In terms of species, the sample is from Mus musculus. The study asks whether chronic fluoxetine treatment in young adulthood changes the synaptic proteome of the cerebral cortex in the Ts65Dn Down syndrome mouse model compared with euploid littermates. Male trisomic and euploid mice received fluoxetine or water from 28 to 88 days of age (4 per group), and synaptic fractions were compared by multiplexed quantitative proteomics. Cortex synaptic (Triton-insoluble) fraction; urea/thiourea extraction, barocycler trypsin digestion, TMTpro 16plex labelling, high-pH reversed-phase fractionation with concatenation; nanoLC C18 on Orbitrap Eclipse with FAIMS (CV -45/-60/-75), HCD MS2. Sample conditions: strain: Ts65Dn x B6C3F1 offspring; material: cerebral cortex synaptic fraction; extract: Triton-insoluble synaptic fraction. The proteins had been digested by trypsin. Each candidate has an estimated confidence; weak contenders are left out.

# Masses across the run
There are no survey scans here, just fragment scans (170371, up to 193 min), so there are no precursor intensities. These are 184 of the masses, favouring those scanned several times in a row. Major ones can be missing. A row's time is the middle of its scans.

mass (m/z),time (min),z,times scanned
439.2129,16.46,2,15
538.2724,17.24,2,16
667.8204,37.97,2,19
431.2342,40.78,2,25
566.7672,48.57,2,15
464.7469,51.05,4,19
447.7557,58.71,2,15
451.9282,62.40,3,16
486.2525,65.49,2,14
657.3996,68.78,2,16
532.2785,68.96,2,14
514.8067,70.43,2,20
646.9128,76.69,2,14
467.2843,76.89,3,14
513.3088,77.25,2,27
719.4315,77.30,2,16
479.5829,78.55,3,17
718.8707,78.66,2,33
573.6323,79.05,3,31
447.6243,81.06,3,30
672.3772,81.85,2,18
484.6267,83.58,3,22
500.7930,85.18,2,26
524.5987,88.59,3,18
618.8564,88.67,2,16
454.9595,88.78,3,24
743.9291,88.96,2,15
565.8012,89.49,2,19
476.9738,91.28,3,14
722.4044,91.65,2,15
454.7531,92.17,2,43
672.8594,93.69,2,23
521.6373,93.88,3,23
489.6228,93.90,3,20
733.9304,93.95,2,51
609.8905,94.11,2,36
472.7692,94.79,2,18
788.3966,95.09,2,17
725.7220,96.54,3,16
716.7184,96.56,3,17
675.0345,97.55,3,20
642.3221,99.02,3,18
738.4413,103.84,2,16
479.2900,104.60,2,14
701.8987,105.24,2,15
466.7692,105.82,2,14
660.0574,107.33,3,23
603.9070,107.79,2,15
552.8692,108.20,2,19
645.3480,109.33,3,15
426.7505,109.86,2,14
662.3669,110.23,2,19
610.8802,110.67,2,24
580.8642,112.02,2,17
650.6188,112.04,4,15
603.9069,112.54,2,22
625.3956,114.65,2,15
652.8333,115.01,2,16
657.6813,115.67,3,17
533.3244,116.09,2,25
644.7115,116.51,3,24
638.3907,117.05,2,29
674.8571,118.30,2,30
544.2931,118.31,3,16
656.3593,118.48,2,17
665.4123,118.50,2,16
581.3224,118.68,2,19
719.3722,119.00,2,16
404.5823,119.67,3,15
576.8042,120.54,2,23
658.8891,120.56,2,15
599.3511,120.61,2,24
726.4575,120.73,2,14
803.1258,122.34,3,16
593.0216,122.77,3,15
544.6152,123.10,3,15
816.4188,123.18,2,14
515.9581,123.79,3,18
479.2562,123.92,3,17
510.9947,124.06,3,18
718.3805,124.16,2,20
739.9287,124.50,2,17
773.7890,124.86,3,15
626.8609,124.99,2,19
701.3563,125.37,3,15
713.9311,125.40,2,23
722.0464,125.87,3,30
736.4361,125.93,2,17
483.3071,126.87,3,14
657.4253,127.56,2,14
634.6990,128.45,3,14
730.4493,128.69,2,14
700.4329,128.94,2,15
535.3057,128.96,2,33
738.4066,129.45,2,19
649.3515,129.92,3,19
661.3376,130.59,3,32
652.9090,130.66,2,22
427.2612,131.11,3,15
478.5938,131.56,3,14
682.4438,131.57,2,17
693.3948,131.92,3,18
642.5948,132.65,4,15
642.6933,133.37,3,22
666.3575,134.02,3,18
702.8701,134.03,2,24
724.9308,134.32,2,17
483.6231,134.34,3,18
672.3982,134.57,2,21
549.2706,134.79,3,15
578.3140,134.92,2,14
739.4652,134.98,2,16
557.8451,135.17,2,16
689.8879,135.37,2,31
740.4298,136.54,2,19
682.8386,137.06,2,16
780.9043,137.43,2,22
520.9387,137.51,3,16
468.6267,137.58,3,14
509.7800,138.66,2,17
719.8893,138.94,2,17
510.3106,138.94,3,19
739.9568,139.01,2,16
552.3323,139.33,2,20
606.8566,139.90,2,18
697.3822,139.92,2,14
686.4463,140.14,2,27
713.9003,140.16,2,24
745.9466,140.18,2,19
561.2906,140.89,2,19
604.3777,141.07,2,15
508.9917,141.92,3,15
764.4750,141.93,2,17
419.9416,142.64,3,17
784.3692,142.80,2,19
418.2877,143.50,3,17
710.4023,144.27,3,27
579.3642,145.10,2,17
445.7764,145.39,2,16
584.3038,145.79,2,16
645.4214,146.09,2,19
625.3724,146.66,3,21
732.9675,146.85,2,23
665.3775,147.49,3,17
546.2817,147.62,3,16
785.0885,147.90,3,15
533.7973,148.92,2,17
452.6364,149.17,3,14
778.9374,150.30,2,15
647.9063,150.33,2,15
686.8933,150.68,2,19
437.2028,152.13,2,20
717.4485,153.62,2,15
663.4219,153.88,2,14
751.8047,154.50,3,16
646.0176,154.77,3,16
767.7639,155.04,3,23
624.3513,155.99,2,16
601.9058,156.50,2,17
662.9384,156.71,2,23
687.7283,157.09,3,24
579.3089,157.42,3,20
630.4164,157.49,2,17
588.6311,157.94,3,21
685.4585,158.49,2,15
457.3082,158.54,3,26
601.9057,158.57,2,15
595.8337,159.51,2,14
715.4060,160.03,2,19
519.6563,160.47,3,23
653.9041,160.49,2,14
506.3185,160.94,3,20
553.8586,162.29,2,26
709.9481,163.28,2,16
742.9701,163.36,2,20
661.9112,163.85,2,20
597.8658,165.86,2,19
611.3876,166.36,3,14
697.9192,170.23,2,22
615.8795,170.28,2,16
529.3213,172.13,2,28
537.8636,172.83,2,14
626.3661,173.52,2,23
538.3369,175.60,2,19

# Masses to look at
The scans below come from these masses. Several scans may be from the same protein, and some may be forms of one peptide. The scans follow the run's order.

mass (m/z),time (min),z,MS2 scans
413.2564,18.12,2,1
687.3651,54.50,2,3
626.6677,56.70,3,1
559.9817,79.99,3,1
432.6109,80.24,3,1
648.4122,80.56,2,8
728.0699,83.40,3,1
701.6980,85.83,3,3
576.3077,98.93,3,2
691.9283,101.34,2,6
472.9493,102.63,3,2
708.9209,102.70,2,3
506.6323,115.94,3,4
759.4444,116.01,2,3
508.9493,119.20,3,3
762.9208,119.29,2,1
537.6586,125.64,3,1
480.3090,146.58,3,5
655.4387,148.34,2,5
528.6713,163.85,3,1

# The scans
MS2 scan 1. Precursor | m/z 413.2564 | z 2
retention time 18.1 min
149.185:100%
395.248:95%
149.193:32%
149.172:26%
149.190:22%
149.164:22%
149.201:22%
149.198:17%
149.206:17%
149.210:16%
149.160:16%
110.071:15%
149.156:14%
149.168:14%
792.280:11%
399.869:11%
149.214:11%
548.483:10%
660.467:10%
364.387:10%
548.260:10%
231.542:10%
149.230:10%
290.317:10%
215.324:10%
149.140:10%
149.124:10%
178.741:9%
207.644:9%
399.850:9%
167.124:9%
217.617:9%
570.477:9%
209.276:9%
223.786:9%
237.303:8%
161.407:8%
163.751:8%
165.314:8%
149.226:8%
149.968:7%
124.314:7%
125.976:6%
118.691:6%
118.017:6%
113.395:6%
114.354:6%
Fragment matches: no ion series assigned
Possible identities: no peptide assigned

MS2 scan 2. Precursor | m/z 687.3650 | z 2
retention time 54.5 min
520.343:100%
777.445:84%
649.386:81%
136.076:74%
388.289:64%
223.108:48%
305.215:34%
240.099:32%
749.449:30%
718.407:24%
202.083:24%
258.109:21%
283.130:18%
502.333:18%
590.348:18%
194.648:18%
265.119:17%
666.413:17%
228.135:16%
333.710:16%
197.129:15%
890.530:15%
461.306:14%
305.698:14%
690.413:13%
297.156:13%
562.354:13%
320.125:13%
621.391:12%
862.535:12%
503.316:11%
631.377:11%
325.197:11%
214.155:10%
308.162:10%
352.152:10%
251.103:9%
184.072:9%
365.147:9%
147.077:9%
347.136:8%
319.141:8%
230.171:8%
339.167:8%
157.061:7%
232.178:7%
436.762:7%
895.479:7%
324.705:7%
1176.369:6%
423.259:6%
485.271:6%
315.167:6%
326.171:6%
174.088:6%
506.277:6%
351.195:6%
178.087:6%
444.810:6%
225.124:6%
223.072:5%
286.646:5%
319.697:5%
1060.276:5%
Fragment matches: 520.343 = b2; 777.445 = b4; 649.386 = b3; 136.076 = imm Y; 223.108 = int(SY-CO); 305.215 = tag ion; 240.099 = int(EQ-H2O); 749.449 = a4; 202.083 = int(NS); 258.109 = int(EQ); 283.130 = y2; 502.333 = b2-H2O; 265.119 = y2-H2O; 228.135 = int(LN); 890.530 = b5; 690.413 = int(K[+304.2071]EQ); 297.156 = int(LNS-H2O); 562.354 = int(K[+304.2071]E); 621.391 = a3; 862.535 = a5; 503.316 = b2-NH3; 631.377 = b3-H2O; 352.152 = y3-H2O; 251.103 = int(SY); 184.072 = int(NS-H2O); 365.147 = int(NSY); 347.136 = int(NSY-H2O); 436.762 = b5-H2O++; 315.167 = int(LNS); 174.088 = int(NS-CO)
Possible identities:
- SK[+304.2071]EQLNSYT 98%
Protein: Neuronal membrane glycoprotein M6-b (Gpm6b, P35803)

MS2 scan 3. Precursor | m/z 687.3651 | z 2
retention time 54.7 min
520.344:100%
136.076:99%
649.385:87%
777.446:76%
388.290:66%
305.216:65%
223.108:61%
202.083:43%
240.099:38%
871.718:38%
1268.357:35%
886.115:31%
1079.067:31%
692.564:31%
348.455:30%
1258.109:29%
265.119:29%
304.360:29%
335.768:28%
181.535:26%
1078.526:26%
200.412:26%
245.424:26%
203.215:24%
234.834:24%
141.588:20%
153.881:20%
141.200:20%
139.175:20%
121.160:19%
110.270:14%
Fragment matches: 520.344 = b2; 136.076 = imm Y; 649.385 = b3; 777.446 = b4; 305.216 = tag ion; 265.119 = y2-H2O
Possible identities:
- SK[+304.2071]EQLNSYT 30%
Protein: Neuronal membrane glycoprotein M6-b (Gpm6b, P35803), if the peptide is right

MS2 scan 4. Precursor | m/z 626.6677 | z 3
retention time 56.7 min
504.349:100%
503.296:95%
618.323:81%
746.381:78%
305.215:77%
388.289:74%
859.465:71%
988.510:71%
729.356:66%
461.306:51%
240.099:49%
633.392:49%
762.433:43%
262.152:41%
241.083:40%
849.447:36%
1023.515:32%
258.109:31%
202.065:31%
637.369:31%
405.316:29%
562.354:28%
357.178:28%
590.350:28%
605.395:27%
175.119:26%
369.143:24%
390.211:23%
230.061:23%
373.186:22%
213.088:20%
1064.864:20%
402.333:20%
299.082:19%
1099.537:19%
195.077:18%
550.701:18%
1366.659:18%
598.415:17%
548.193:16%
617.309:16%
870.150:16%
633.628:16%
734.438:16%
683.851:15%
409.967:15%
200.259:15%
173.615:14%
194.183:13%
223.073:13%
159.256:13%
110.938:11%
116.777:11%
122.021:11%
Fragment matches: 504.349 = b2; 503.296 = y4; 618.323 = y5; 746.381 = y6; 305.215 = tag ion; 859.465 = y7; 988.510 = y8; 729.356 = y6-NH3; 240.099 = int(EQ-H2O); 633.392 = b3; 762.433 = b4; 262.152 = y2; 258.109 = int(EQ); 562.354 = int(K[+304.2071]E); 357.178 = int(LQD); 605.395 = a3; 175.119 = y1; 390.211 = y3; 373.186 = y3-NH3; 1099.537 = y9-NH3; 734.438 = a4
Possible identities:
- AK[+304.2071]EEQELQDIQSR 99%
Protein: Neuronal membrane glycoprotein M6-b (Gpm6b, P35803)

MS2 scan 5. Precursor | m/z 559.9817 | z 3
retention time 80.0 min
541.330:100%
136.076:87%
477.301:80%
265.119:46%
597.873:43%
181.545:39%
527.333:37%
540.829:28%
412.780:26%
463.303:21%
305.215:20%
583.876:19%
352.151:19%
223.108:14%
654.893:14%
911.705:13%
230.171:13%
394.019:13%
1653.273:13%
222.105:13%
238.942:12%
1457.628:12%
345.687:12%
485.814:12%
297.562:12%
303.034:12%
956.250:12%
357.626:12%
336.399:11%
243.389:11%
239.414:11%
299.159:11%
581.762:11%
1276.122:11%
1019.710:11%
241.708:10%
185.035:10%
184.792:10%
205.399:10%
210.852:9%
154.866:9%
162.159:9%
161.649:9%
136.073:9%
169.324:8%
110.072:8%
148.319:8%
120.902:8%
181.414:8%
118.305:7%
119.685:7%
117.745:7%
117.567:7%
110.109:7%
Fragment matches: 541.330 = b4++; 136.076 = imm Y; 477.301 = b3++; 265.119 = y2-H2O; 597.873 = b5++; 412.780 = b2++; 305.215 = tag ion; 352.151 = y3-H2O; 654.893 = b6++
Possible identities:
- [+304.2071]-SK[+304.2071]EQLNSYT 95%
Protein: Neuronal membrane glycoprotein M6-b (Gpm6b, P35803)

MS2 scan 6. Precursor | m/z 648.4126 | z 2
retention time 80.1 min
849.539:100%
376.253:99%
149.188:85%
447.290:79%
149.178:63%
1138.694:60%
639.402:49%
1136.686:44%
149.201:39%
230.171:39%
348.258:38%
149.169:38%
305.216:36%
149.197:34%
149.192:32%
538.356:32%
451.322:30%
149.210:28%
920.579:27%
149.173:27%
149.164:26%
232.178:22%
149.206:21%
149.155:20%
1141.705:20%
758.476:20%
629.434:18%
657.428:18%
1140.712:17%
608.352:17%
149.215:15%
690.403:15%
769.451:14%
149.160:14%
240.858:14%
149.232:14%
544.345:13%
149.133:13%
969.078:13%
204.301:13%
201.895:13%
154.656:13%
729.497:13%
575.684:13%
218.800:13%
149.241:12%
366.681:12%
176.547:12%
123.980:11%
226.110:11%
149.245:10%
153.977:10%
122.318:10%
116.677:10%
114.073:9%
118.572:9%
Fragment matches: 849.539 = y5; 376.253 = b1; 447.290 = b2; 639.402 = y3; 348.258 = a1; 305.216 = tag ion; 538.356 = y2; 451.322 = y1; 920.579 = y6; 758.476 = b5; 629.434 = a4; 657.428 = b4; 544.345 = b3
Possible identities:
- [+304.2071]-AAPLTSK[+304.2071] 99%
Protein: Cytoplasmic polyadenylation element-binding protein 3 (Cpeb3, Q7TN99)

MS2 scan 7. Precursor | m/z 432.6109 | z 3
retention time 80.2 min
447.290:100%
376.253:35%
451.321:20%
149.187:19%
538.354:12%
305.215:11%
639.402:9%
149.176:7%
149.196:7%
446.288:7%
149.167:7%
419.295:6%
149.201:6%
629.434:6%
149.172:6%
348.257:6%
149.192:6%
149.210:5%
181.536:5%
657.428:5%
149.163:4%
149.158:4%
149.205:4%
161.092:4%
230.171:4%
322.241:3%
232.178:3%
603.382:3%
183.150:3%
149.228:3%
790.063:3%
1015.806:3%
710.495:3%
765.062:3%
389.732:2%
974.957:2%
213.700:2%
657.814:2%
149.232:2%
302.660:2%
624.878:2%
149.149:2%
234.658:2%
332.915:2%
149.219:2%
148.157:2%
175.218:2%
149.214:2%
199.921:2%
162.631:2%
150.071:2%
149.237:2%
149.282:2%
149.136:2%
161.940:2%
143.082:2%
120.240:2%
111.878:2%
Same neutral mass as scan 6, at another charge and at about the same time. Recurring here: scan 6's b1, b2, b4, y1, y2 and y3.
Fragment matches: 447.290 = b2; 376.253 = b1; 451.321 = y1; 538.354 = y2; 305.215 = tag ion; 639.402 = y3; 419.295 = a2; 629.434 = a4; 348.257 = a1; 657.428 = b4
Possible identities:
- [+304.2071]-AAPLTSK[+304.2071] 95%
Protein: Cytoplasmic polyadenylation element-binding protein 3 (Cpeb3, Q7TN99)

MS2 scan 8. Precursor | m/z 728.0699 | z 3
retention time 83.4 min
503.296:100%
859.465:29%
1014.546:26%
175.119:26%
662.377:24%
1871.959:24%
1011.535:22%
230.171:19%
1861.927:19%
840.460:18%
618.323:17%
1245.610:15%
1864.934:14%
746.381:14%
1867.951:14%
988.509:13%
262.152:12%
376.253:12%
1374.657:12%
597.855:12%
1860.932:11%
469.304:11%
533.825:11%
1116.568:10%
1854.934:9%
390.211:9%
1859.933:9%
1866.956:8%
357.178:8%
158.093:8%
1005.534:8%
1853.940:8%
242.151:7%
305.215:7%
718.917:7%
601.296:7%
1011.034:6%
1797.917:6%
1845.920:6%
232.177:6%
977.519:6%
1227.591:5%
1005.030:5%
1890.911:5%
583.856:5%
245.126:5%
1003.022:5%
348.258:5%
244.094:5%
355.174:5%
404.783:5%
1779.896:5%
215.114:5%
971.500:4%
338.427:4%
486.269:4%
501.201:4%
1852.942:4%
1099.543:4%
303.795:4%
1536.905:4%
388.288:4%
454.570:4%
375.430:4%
Relative to scan 4, the neutral mass is about 304.21 Da heavier. The peaks in common include that scan's y1, y2, y3, y4, y5, y6, y7 and y8.
Fragment matches: 503.296 = y4; 859.465 = y7; 175.119 = y1; 662.377 = b6++; 840.460 = b9++; 618.323 = y5; 1245.610 = y10; 746.381 = y6; 988.509 = y8; 262.152 = y2; 376.253 = b1; 1374.657 = y11; 597.855 = b5++; 469.304 = b3++; 533.825 = b4++; 1116.568 = y9; 390.211 = y3; 357.178 = int(LQD); 158.093 = y1-NH3; 242.151 = int(LQ); 305.215 = tag ion; 718.917 = b7++; 601.296 = y5-NH3; 1227.591 = y10-H2O; 245.126 = y2-NH3; 348.258 = a1; 244.094 = int(QD); 404.783 = b2++; 486.269 = y4-NH3; 1099.543 = y9-NH3
Possible identities:
- [+304.2071]-AK[+304.2071]EEQELQDIQSR 99%
Protein: Neuronal membrane glycoprotein M6-b (Gpm6b, P35803)

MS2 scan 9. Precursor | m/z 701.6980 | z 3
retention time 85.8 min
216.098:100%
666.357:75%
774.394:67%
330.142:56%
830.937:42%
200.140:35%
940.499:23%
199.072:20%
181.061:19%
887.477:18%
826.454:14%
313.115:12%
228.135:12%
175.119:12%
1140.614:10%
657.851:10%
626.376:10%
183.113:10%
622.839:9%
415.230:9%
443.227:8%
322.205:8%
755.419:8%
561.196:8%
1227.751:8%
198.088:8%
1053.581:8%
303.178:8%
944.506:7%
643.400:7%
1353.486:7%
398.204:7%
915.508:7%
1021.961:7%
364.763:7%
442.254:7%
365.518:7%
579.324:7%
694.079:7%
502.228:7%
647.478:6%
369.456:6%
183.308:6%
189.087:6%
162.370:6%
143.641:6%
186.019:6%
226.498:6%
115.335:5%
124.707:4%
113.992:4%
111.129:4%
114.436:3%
Fragment matches: no ion series assigned
Possible identities: no reliable match

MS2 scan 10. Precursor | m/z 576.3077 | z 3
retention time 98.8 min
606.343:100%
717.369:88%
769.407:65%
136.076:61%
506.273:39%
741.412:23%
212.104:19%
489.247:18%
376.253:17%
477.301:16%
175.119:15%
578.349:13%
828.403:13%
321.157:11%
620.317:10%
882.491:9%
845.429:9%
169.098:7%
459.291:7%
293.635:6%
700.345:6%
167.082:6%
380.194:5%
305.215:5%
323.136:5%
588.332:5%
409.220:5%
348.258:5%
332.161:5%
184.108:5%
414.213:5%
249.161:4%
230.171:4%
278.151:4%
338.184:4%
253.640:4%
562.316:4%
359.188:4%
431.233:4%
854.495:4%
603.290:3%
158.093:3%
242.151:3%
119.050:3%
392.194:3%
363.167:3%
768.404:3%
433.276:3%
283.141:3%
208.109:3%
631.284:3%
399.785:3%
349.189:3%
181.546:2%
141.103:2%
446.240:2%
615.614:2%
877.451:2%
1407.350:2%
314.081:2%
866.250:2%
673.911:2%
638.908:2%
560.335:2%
Fragment matches: 606.343 = b3; 717.369 = y6; 769.407 = b4; 136.076 = imm Y; 506.273 = y4; 741.412 = a4; 212.104 = int(PN); 489.247 = y4-NH3; 376.253 = b1; 477.301 = b2; 175.119 = y1; 578.349 = a3; 828.403 = y7-NH3; 321.157 = y2-NH3; 620.317 = y5; 882.491 = b5; 845.429 = y7; 169.098 = int(PA); 459.291 = b2-H2O; 700.345 = y6-NH3; 380.194 = int(PNPA); 305.215 = tag ion; 588.332 = b3-H2O; 409.220 = y3; 348.258 = a1; 332.161 = int(PAY); 184.108 = int(PN-CO); 338.184 = y2; 253.640 = y4++; 359.188 = y6++; 854.495 = a5; 603.290 = y5-NH3; 158.093 = y1-NH3; 242.151 = int(LQ); 392.194 = y3-NH3; 283.141 = int(NPA); 141.103 = int(PA-CO)
Possible identities:
- [+304.2071]-ATEYLQPNPAYR 99%
Protein: Endophilin-A3 (Sh3gl3, Q62421)

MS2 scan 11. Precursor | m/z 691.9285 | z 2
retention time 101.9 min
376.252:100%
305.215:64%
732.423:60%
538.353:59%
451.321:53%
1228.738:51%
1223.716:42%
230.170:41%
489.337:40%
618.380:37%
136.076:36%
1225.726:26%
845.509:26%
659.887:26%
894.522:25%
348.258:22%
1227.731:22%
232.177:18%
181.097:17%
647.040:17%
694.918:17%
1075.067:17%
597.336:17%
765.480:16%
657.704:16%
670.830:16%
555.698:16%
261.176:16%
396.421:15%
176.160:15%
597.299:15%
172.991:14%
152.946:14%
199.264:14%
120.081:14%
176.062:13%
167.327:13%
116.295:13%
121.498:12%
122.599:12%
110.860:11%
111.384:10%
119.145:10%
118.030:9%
Fragment matches: 376.252 = b1; 305.215 = tag ion; 538.353 = y2; 451.321 = y1; 489.337 = b2; 618.380 = b3; 845.509 = b5; 894.522 = y5; 348.258 = a1; 765.480 = y4
Possible identities:
- [+304.2071]-ALELNSK[+304.2071] 95%
Protein: RNA polymerase-associated protein CTR9 homolog (Ctr9, Q62018)

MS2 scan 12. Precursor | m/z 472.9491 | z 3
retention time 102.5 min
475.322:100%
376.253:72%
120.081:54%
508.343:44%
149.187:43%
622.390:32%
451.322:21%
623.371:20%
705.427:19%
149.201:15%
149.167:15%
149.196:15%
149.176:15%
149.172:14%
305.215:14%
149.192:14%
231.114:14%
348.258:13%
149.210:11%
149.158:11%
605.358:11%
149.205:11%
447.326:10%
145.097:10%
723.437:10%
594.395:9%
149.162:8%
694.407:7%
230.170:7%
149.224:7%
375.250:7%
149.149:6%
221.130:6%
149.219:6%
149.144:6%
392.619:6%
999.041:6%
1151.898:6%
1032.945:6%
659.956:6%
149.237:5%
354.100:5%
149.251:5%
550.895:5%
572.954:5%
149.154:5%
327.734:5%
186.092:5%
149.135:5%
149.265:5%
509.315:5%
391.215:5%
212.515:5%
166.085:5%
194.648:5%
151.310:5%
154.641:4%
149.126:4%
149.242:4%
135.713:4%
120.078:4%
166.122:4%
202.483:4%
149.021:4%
Fragment matches: 475.322 = b2; 376.253 = b1; 120.081 = imm F; 508.343 = y2; 622.390 = b3; 451.322 = y1; 623.371 = y3; 705.427 = b4-H2O; 305.215 = tag ion; 348.258 = a1; 605.358 = y3-H2O; 447.326 = a2; 723.437 = b4; 594.395 = a3; 694.407 = y4
Possible identities:
- [+304.2071]-AVFTADGK[+304.2071] 99%
Protein: Coronin-6 (Coro6, Q920M5)

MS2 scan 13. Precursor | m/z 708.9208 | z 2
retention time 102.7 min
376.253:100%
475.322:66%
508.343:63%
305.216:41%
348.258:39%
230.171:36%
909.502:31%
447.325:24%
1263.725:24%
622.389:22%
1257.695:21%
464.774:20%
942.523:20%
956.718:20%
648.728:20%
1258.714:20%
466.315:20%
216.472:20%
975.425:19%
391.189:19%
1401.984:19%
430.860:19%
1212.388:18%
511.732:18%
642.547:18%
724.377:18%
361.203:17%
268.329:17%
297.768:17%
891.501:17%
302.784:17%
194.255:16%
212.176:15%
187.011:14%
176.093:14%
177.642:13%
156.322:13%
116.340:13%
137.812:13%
The same neutral mass as scan 12, at another charge and at about the same time. The peaks in common include that scan's b1, b2, b3 and y2.
Fragment matches: 376.253 = b1; 475.322 = b2; 508.343 = y2; 305.216 = tag ion; 348.258 = a1; 909.502 = b6; 447.325 = a2; 622.389 = b3; 942.523 = y6
Possible identities:
- [+304.2071]-AVFTADGK[+304.2071] 85%
Protein: Coronin-6 (Coro6, Q920M5)

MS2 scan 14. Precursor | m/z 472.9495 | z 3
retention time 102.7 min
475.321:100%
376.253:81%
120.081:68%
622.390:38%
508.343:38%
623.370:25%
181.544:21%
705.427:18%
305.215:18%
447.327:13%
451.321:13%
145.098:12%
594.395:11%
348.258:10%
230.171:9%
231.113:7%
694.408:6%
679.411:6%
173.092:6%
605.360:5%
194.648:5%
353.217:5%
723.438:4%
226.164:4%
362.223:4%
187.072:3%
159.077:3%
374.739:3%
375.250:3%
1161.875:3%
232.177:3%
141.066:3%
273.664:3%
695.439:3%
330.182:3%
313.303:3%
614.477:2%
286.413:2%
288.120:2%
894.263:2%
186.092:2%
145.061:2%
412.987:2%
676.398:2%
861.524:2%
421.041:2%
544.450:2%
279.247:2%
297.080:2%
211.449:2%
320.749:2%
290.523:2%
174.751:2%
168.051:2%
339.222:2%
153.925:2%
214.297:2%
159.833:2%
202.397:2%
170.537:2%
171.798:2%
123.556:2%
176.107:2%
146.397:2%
The same neutral mass as scan 13, in a different charge state and at about the same time. Shared peaks include scan 13's b1, b2, b3 and y2.
Fragment matches: 475.321 = b2; 376.253 = b1; 120.081 = imm F; 622.390 = b3; 508.343 = y2; 623.370 = y3; 705.427 = b4-H2O; 305.215 = tag ion; 447.327 = a2; 451.321 = y1; 145.098 = int(TA-CO); 594.395 = a3; 348.258 = a1; 694.408 = y4; 173.092 = int(TA); 605.360 = y3-H2O; 723.438 = b4; 226.164 = y1++; 187.072 = int(AD); 159.077 = int(AD-CO); 695.439 = a4; 288.120 = int(TAD); 676.398 = y4-H2O
Possible identities:
- [+304.2071]-AVFTADGK[+304.2071] 99%
Protein: Coronin-6 (Coro6, Q920M5)

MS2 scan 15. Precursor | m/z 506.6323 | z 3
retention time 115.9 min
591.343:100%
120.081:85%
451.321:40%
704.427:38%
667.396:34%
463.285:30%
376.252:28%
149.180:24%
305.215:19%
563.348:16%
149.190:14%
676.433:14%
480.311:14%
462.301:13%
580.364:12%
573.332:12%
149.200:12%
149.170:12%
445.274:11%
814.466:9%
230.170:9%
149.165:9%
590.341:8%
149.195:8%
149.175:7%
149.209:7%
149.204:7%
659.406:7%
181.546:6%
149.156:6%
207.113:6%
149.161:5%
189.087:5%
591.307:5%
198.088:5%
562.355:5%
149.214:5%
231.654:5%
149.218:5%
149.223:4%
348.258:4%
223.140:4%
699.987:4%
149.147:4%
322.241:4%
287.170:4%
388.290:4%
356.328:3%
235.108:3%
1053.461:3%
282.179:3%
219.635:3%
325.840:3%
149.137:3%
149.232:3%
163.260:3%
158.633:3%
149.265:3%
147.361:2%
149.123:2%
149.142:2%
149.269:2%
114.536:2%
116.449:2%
Fragment matches: 591.343 = b3; 120.081 = imm F; 451.321 = y1; 704.427 = b4; 667.396 = y3; 463.285 = b2; 376.252 = b1; 305.215 = tag ion; 563.348 = a3; 676.433 = a4; 580.364 = y2; 573.332 = b3-H2O; 445.274 = b2-H2O; 814.466 = y4; 207.113 = int(FS-CO); 562.355 = y2-H2O; 348.258 = a1; 235.108 = int(FS)
Possible identities:
- [+304.2071]-ASQLFSEK[+304.2071] 99%
Protein: Endophilin-A3 (Sh3gl3, Q62421)

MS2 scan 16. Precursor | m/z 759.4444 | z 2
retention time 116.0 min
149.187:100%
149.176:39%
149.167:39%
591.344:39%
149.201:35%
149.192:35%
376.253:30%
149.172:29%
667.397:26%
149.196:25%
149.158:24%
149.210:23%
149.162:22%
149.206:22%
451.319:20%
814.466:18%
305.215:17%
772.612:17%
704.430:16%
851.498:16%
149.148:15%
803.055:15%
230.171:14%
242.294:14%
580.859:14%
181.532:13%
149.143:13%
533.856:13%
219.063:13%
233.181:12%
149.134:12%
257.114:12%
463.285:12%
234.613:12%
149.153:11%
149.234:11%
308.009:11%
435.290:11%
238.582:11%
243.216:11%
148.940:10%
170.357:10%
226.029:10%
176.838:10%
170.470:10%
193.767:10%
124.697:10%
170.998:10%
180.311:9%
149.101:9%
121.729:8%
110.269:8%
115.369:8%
Same neutral mass as scan 15, at another charge and at about the same time. Shared peaks include scan 15's b1, b2, b3, b4, y1, y3 and y4.
Fragment matches: 591.344 = b3; 376.253 = b1; 667.397 = y3; 451.319 = y1; 814.466 = y4; 305.215 = tag ion; 704.430 = b4; 851.498 = b5; 463.285 = b2; 435.290 = a2
Possible identities:
- [+304.2071]-ASQLFSEK[+304.2071] 99%
Protein: Endophilin-A3 (Sh3gl3, Q62421)

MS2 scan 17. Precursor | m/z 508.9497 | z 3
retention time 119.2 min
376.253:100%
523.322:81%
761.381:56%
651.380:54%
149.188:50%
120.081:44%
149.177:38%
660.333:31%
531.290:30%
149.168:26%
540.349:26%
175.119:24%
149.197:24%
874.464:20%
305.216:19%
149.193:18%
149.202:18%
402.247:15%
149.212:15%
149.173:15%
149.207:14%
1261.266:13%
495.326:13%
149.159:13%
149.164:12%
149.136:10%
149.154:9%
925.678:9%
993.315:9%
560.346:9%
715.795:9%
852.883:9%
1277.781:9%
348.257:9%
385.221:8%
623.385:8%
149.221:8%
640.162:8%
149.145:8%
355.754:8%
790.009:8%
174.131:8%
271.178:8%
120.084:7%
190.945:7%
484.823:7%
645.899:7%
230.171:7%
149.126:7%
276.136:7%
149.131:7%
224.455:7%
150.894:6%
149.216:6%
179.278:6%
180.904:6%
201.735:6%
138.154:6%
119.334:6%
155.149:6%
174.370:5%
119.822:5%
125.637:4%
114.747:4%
Fragment matches: 376.253 = b1; 523.322 = b2; 761.381 = y6; 651.380 = b3; 120.081 = imm F; 660.333 = y5; 531.290 = y4; 175.119 = y1; 874.464 = y7; 305.216 = tag ion; 402.247 = y3; 495.326 = a2; 348.257 = a1; 385.221 = y3-NH3; 623.385 = a3; 271.178 = y2-NH3; 276.136 = int(FQ)
Possible identities:
- [+304.2071]-AFQLTEENIR 99%
Protein: Poly(A) RNA polymerase, mitochondrial (Mtpap, Q9D0D3)

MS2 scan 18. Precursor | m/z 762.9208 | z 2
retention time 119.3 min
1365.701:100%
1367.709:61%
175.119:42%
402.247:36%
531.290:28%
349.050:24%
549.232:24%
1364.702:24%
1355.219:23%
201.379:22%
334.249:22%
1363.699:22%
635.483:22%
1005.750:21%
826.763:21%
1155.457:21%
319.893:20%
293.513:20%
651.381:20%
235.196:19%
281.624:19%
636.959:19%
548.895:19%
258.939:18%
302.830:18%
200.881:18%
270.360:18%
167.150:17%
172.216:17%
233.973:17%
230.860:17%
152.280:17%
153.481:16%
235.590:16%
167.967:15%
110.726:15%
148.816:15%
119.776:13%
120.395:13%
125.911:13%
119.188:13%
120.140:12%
Same neutral mass as scan 17, at another charge and at about the same time. Recurring here: that scan's b3, y1, y3 and y4.
Fragment matches: 175.119 = y1; 402.247 = y3; 531.290 = y4; 651.381 = b3
Possible identities:
- [+304.2071]-AFQLTEENIR 90%
Protein: Poly(A) RNA polymerase, mitochondrial (Mtpap, Q9D0D3)

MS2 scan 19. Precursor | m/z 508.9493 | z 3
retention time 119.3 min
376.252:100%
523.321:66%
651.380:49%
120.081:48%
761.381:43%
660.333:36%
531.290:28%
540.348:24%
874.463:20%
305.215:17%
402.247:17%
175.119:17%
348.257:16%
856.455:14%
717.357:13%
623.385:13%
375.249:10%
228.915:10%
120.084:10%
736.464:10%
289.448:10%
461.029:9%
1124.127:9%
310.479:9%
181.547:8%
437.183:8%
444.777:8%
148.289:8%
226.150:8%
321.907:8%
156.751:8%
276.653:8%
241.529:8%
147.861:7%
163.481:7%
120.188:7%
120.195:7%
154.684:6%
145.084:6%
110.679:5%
The same neutral mass as scan 18, at another charge and at about the same time. Recurring here: scan 18's b3, y1, y3 and y4.
Fragment matches: 376.252 = b1; 523.321 = b2; 651.380 = b3; 120.081 = imm F; 761.381 = y6; 660.333 = y5; 531.290 = y4; 874.463 = y7; 305.215 = tag ion; 402.247 = y3; 175.119 = y1; 348.257 = a1; 856.455 = y7-H2O; 623.385 = a3
Possible identities:
- [+304.2071]-AFQLTEENIR 99%
Protein: Poly(A) RNA polymerase, mitochondrial (Mtpap, Q9D0D3)

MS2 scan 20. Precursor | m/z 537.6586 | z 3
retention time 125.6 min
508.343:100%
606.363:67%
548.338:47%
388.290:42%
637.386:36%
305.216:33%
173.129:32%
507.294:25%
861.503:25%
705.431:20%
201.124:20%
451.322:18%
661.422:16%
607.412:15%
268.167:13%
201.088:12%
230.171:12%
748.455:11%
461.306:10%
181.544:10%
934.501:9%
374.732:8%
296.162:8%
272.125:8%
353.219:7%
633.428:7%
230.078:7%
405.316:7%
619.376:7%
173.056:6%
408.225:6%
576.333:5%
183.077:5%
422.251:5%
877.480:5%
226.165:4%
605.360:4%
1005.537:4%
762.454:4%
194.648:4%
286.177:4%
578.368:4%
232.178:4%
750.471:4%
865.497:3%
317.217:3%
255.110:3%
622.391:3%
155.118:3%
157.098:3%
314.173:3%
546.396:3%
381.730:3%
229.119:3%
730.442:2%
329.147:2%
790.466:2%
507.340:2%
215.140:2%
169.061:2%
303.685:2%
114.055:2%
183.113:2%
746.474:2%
Fragment matches: 508.343 = y2; 637.386 = y3; 305.216 = tag ion; 861.503 = b5; 451.322 = y1; 661.422 = int(LK[+304.2071]D); 201.088 = b2; 748.455 = int(SLK[+304.2071]D); 296.162 = b3-H2O; 633.428 = int(SLK[+304.2071]); 619.376 = y3-H2O; 183.077 = b2-H2O; 422.251 = b5-H2O++; 226.165 = y1++; 286.177 = a3; 750.471 = y4; 865.497 = y5; 314.173 = b3; 790.466 = int(K[+304.2071]DLE); 114.055 = b1; 746.474 = b4
Possible identities:
- [+42.0106]-ASLK[+304.2071]DLEGK[+304.2071] 99%
Protein: Fatty acid-binding protein 5 (Fabp5, Q05816)
Probable second peptide in the scan: [+304.2071]-CVVVGDGAVGK[+304.2071], 3+, precursor 537.98. Ions: 507.294 = b2; 606.363 = b3; 607.412 = y3; 705.431 = b4; 762.454 = b5; 877.480 = b6; 934.501 = b7; 1005.537 = b8

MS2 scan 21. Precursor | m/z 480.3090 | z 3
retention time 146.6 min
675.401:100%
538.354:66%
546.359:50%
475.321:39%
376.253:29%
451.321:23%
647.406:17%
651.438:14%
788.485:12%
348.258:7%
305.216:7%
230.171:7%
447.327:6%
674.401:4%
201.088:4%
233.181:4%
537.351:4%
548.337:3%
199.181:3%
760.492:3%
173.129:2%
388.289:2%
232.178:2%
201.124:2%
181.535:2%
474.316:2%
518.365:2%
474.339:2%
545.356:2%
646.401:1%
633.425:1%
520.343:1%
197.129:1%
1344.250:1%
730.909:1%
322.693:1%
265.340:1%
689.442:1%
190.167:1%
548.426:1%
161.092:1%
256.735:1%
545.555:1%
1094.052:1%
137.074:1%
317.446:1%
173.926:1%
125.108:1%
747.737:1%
Fragment matches: 675.401 = b4; 538.354 = y2; 546.359 = b3; 475.321 = b2; 376.253 = b1; 451.321 = y1; 647.406 = a4; 651.438 = y3; 788.485 = b5; 348.258 = a1; 305.216 = tag ion; 447.327 = a2; 201.088 = int(AE); 760.492 = a5; 173.129 = int(LS-CO); 201.124 = int(LS); 518.365 = a3; 633.425 = y3-H2O; 520.343 = y2-H2O
Possible identities:
- [+304.2071]-AVAEILSK[+304.2071] 99%
Protein: Endophilin-A3 (Sh3gl3, Q62421)

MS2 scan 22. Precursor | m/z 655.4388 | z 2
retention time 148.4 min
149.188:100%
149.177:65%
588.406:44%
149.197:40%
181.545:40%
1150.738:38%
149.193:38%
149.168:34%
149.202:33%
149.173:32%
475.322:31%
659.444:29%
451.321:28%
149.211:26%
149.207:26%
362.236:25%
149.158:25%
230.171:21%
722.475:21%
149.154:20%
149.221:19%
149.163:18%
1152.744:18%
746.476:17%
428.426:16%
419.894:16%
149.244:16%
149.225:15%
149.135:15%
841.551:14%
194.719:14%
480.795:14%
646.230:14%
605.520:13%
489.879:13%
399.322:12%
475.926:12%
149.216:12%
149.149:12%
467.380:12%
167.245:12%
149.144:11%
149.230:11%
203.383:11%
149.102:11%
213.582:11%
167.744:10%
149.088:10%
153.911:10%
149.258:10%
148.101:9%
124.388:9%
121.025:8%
Fragment matches: 588.406 = b3; 475.322 = b2; 659.444 = b4; 451.321 = y1; 362.236 = b1; 722.475 = y4; 746.476 = b5; 841.551 = b6-H2O
Possible identities:
- [+304.2071]-GLLASIK[+304.2071] 95%
Protein: Poly(A) RNA polymerase, mitochondrial (Mtpap, Q9D0D3)

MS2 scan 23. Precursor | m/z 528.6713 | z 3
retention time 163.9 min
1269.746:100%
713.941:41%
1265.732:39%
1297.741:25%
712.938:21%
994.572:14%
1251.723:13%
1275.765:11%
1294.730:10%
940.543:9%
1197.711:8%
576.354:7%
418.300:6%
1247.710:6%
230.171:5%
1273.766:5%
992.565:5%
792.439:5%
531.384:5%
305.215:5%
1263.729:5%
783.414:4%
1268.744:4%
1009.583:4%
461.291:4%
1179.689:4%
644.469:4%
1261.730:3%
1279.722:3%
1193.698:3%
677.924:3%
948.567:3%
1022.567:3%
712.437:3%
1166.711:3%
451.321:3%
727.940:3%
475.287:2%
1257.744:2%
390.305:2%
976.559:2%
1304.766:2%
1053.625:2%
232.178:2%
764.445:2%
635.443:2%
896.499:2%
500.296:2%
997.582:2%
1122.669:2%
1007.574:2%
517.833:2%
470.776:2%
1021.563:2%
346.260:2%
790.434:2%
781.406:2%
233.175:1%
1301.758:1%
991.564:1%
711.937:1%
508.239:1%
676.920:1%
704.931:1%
Fragment matches: 940.543 = y5; 418.300 = b1; 531.384 = b2; 305.215 = tag ion; 644.469 = b3; 1166.711 = y7; 451.321 = y1; 390.305 = a1; 1053.625 = y6; 470.776 = y5++
Possible identities:
- [+304.2071]-LLLDNFLK[+304.2071] 85%
Protein: Kinesin-like protein KIF21B (Kif21b, Q9QXL1)

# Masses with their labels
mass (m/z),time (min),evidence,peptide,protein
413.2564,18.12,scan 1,unknown,-
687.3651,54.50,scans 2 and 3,SK[+304.2071]EQLNSYT,Gpm6b
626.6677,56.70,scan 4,AK[+304.2071]EEQELQDIQSR,Gpm6b
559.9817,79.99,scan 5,[+304.2071]-SK[+304.2071]EQLNSYT,Gpm6b
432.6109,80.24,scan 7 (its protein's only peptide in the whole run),[+304.2071]-AAPLTSK[+304.2071],Cpeb3 (rests on one peptide)
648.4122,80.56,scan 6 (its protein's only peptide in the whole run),[+304.2071]-AAPLTSK[+304.2071],Cpeb3 (rests on one peptide)
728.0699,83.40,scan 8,[+304.2071]-AK[+304.2071]EEQELQDIQSR,Gpm6b
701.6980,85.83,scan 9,unknown,-
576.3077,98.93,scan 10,[+304.2071]-ATEYLQPNPAYR,Sh3gl3
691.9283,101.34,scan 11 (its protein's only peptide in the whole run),[+304.2071]-ALELNSK[+304.2071],Ctr9 (rests on one peptide)
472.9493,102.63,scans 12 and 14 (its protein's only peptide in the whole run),[+304.2071]-AVFTADGK[+304.2071],Coro6 (rests on one peptide)
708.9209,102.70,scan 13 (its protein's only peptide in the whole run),[+304.2071]-AVFTADGK[+304.2071],Coro6 (rests on one peptide)
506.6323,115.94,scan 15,[+304.2071]-ASQLFSEK[+304.2071],Sh3gl3
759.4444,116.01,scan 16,[+304.2071]-ASQLFSEK[+304.2071],Sh3gl3
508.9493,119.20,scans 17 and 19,[+304.2071]-AFQLTEENIR,Mtpap
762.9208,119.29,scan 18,[+304.2071]-AFQLTEENIR,Mtpap
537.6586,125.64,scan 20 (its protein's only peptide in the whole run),[+42.0106]-ASLK[+304.2071]DLEGK[+304.2071],Fabp5 (rests on one peptide)
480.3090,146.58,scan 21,[+304.2071]-AVAEILSK[+304.2071],Sh3gl3
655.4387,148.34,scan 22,[+304.2071]-GLLASIK[+304.2071],Mtpap
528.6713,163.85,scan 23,[+304.2071]-LLLDNFLK[+304.2071],Kif21b

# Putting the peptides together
- Scans 2, 4, 5 and 8: 2 peptides of Neuronal membrane glycoprotein M6-b (Gpm6b, P35803). These scans cover residues 307-328 of its 328 residues. Scan 3 may belong here too.
- Scans 10, 15, 16 and 21: 3 peptides of Endophilin-A3 (Sh3gl3, Q62421). These scans cover residues 13-20 and 46-65 of its 347 residues.
- Scans 17, 18, 19 and 22: 2 peptides of Poly(A) RNA polymerase, mitochondrial (Mtpap, Q9D0D3). These scans cover residues 199-208 and 559-565 of its 585 residues.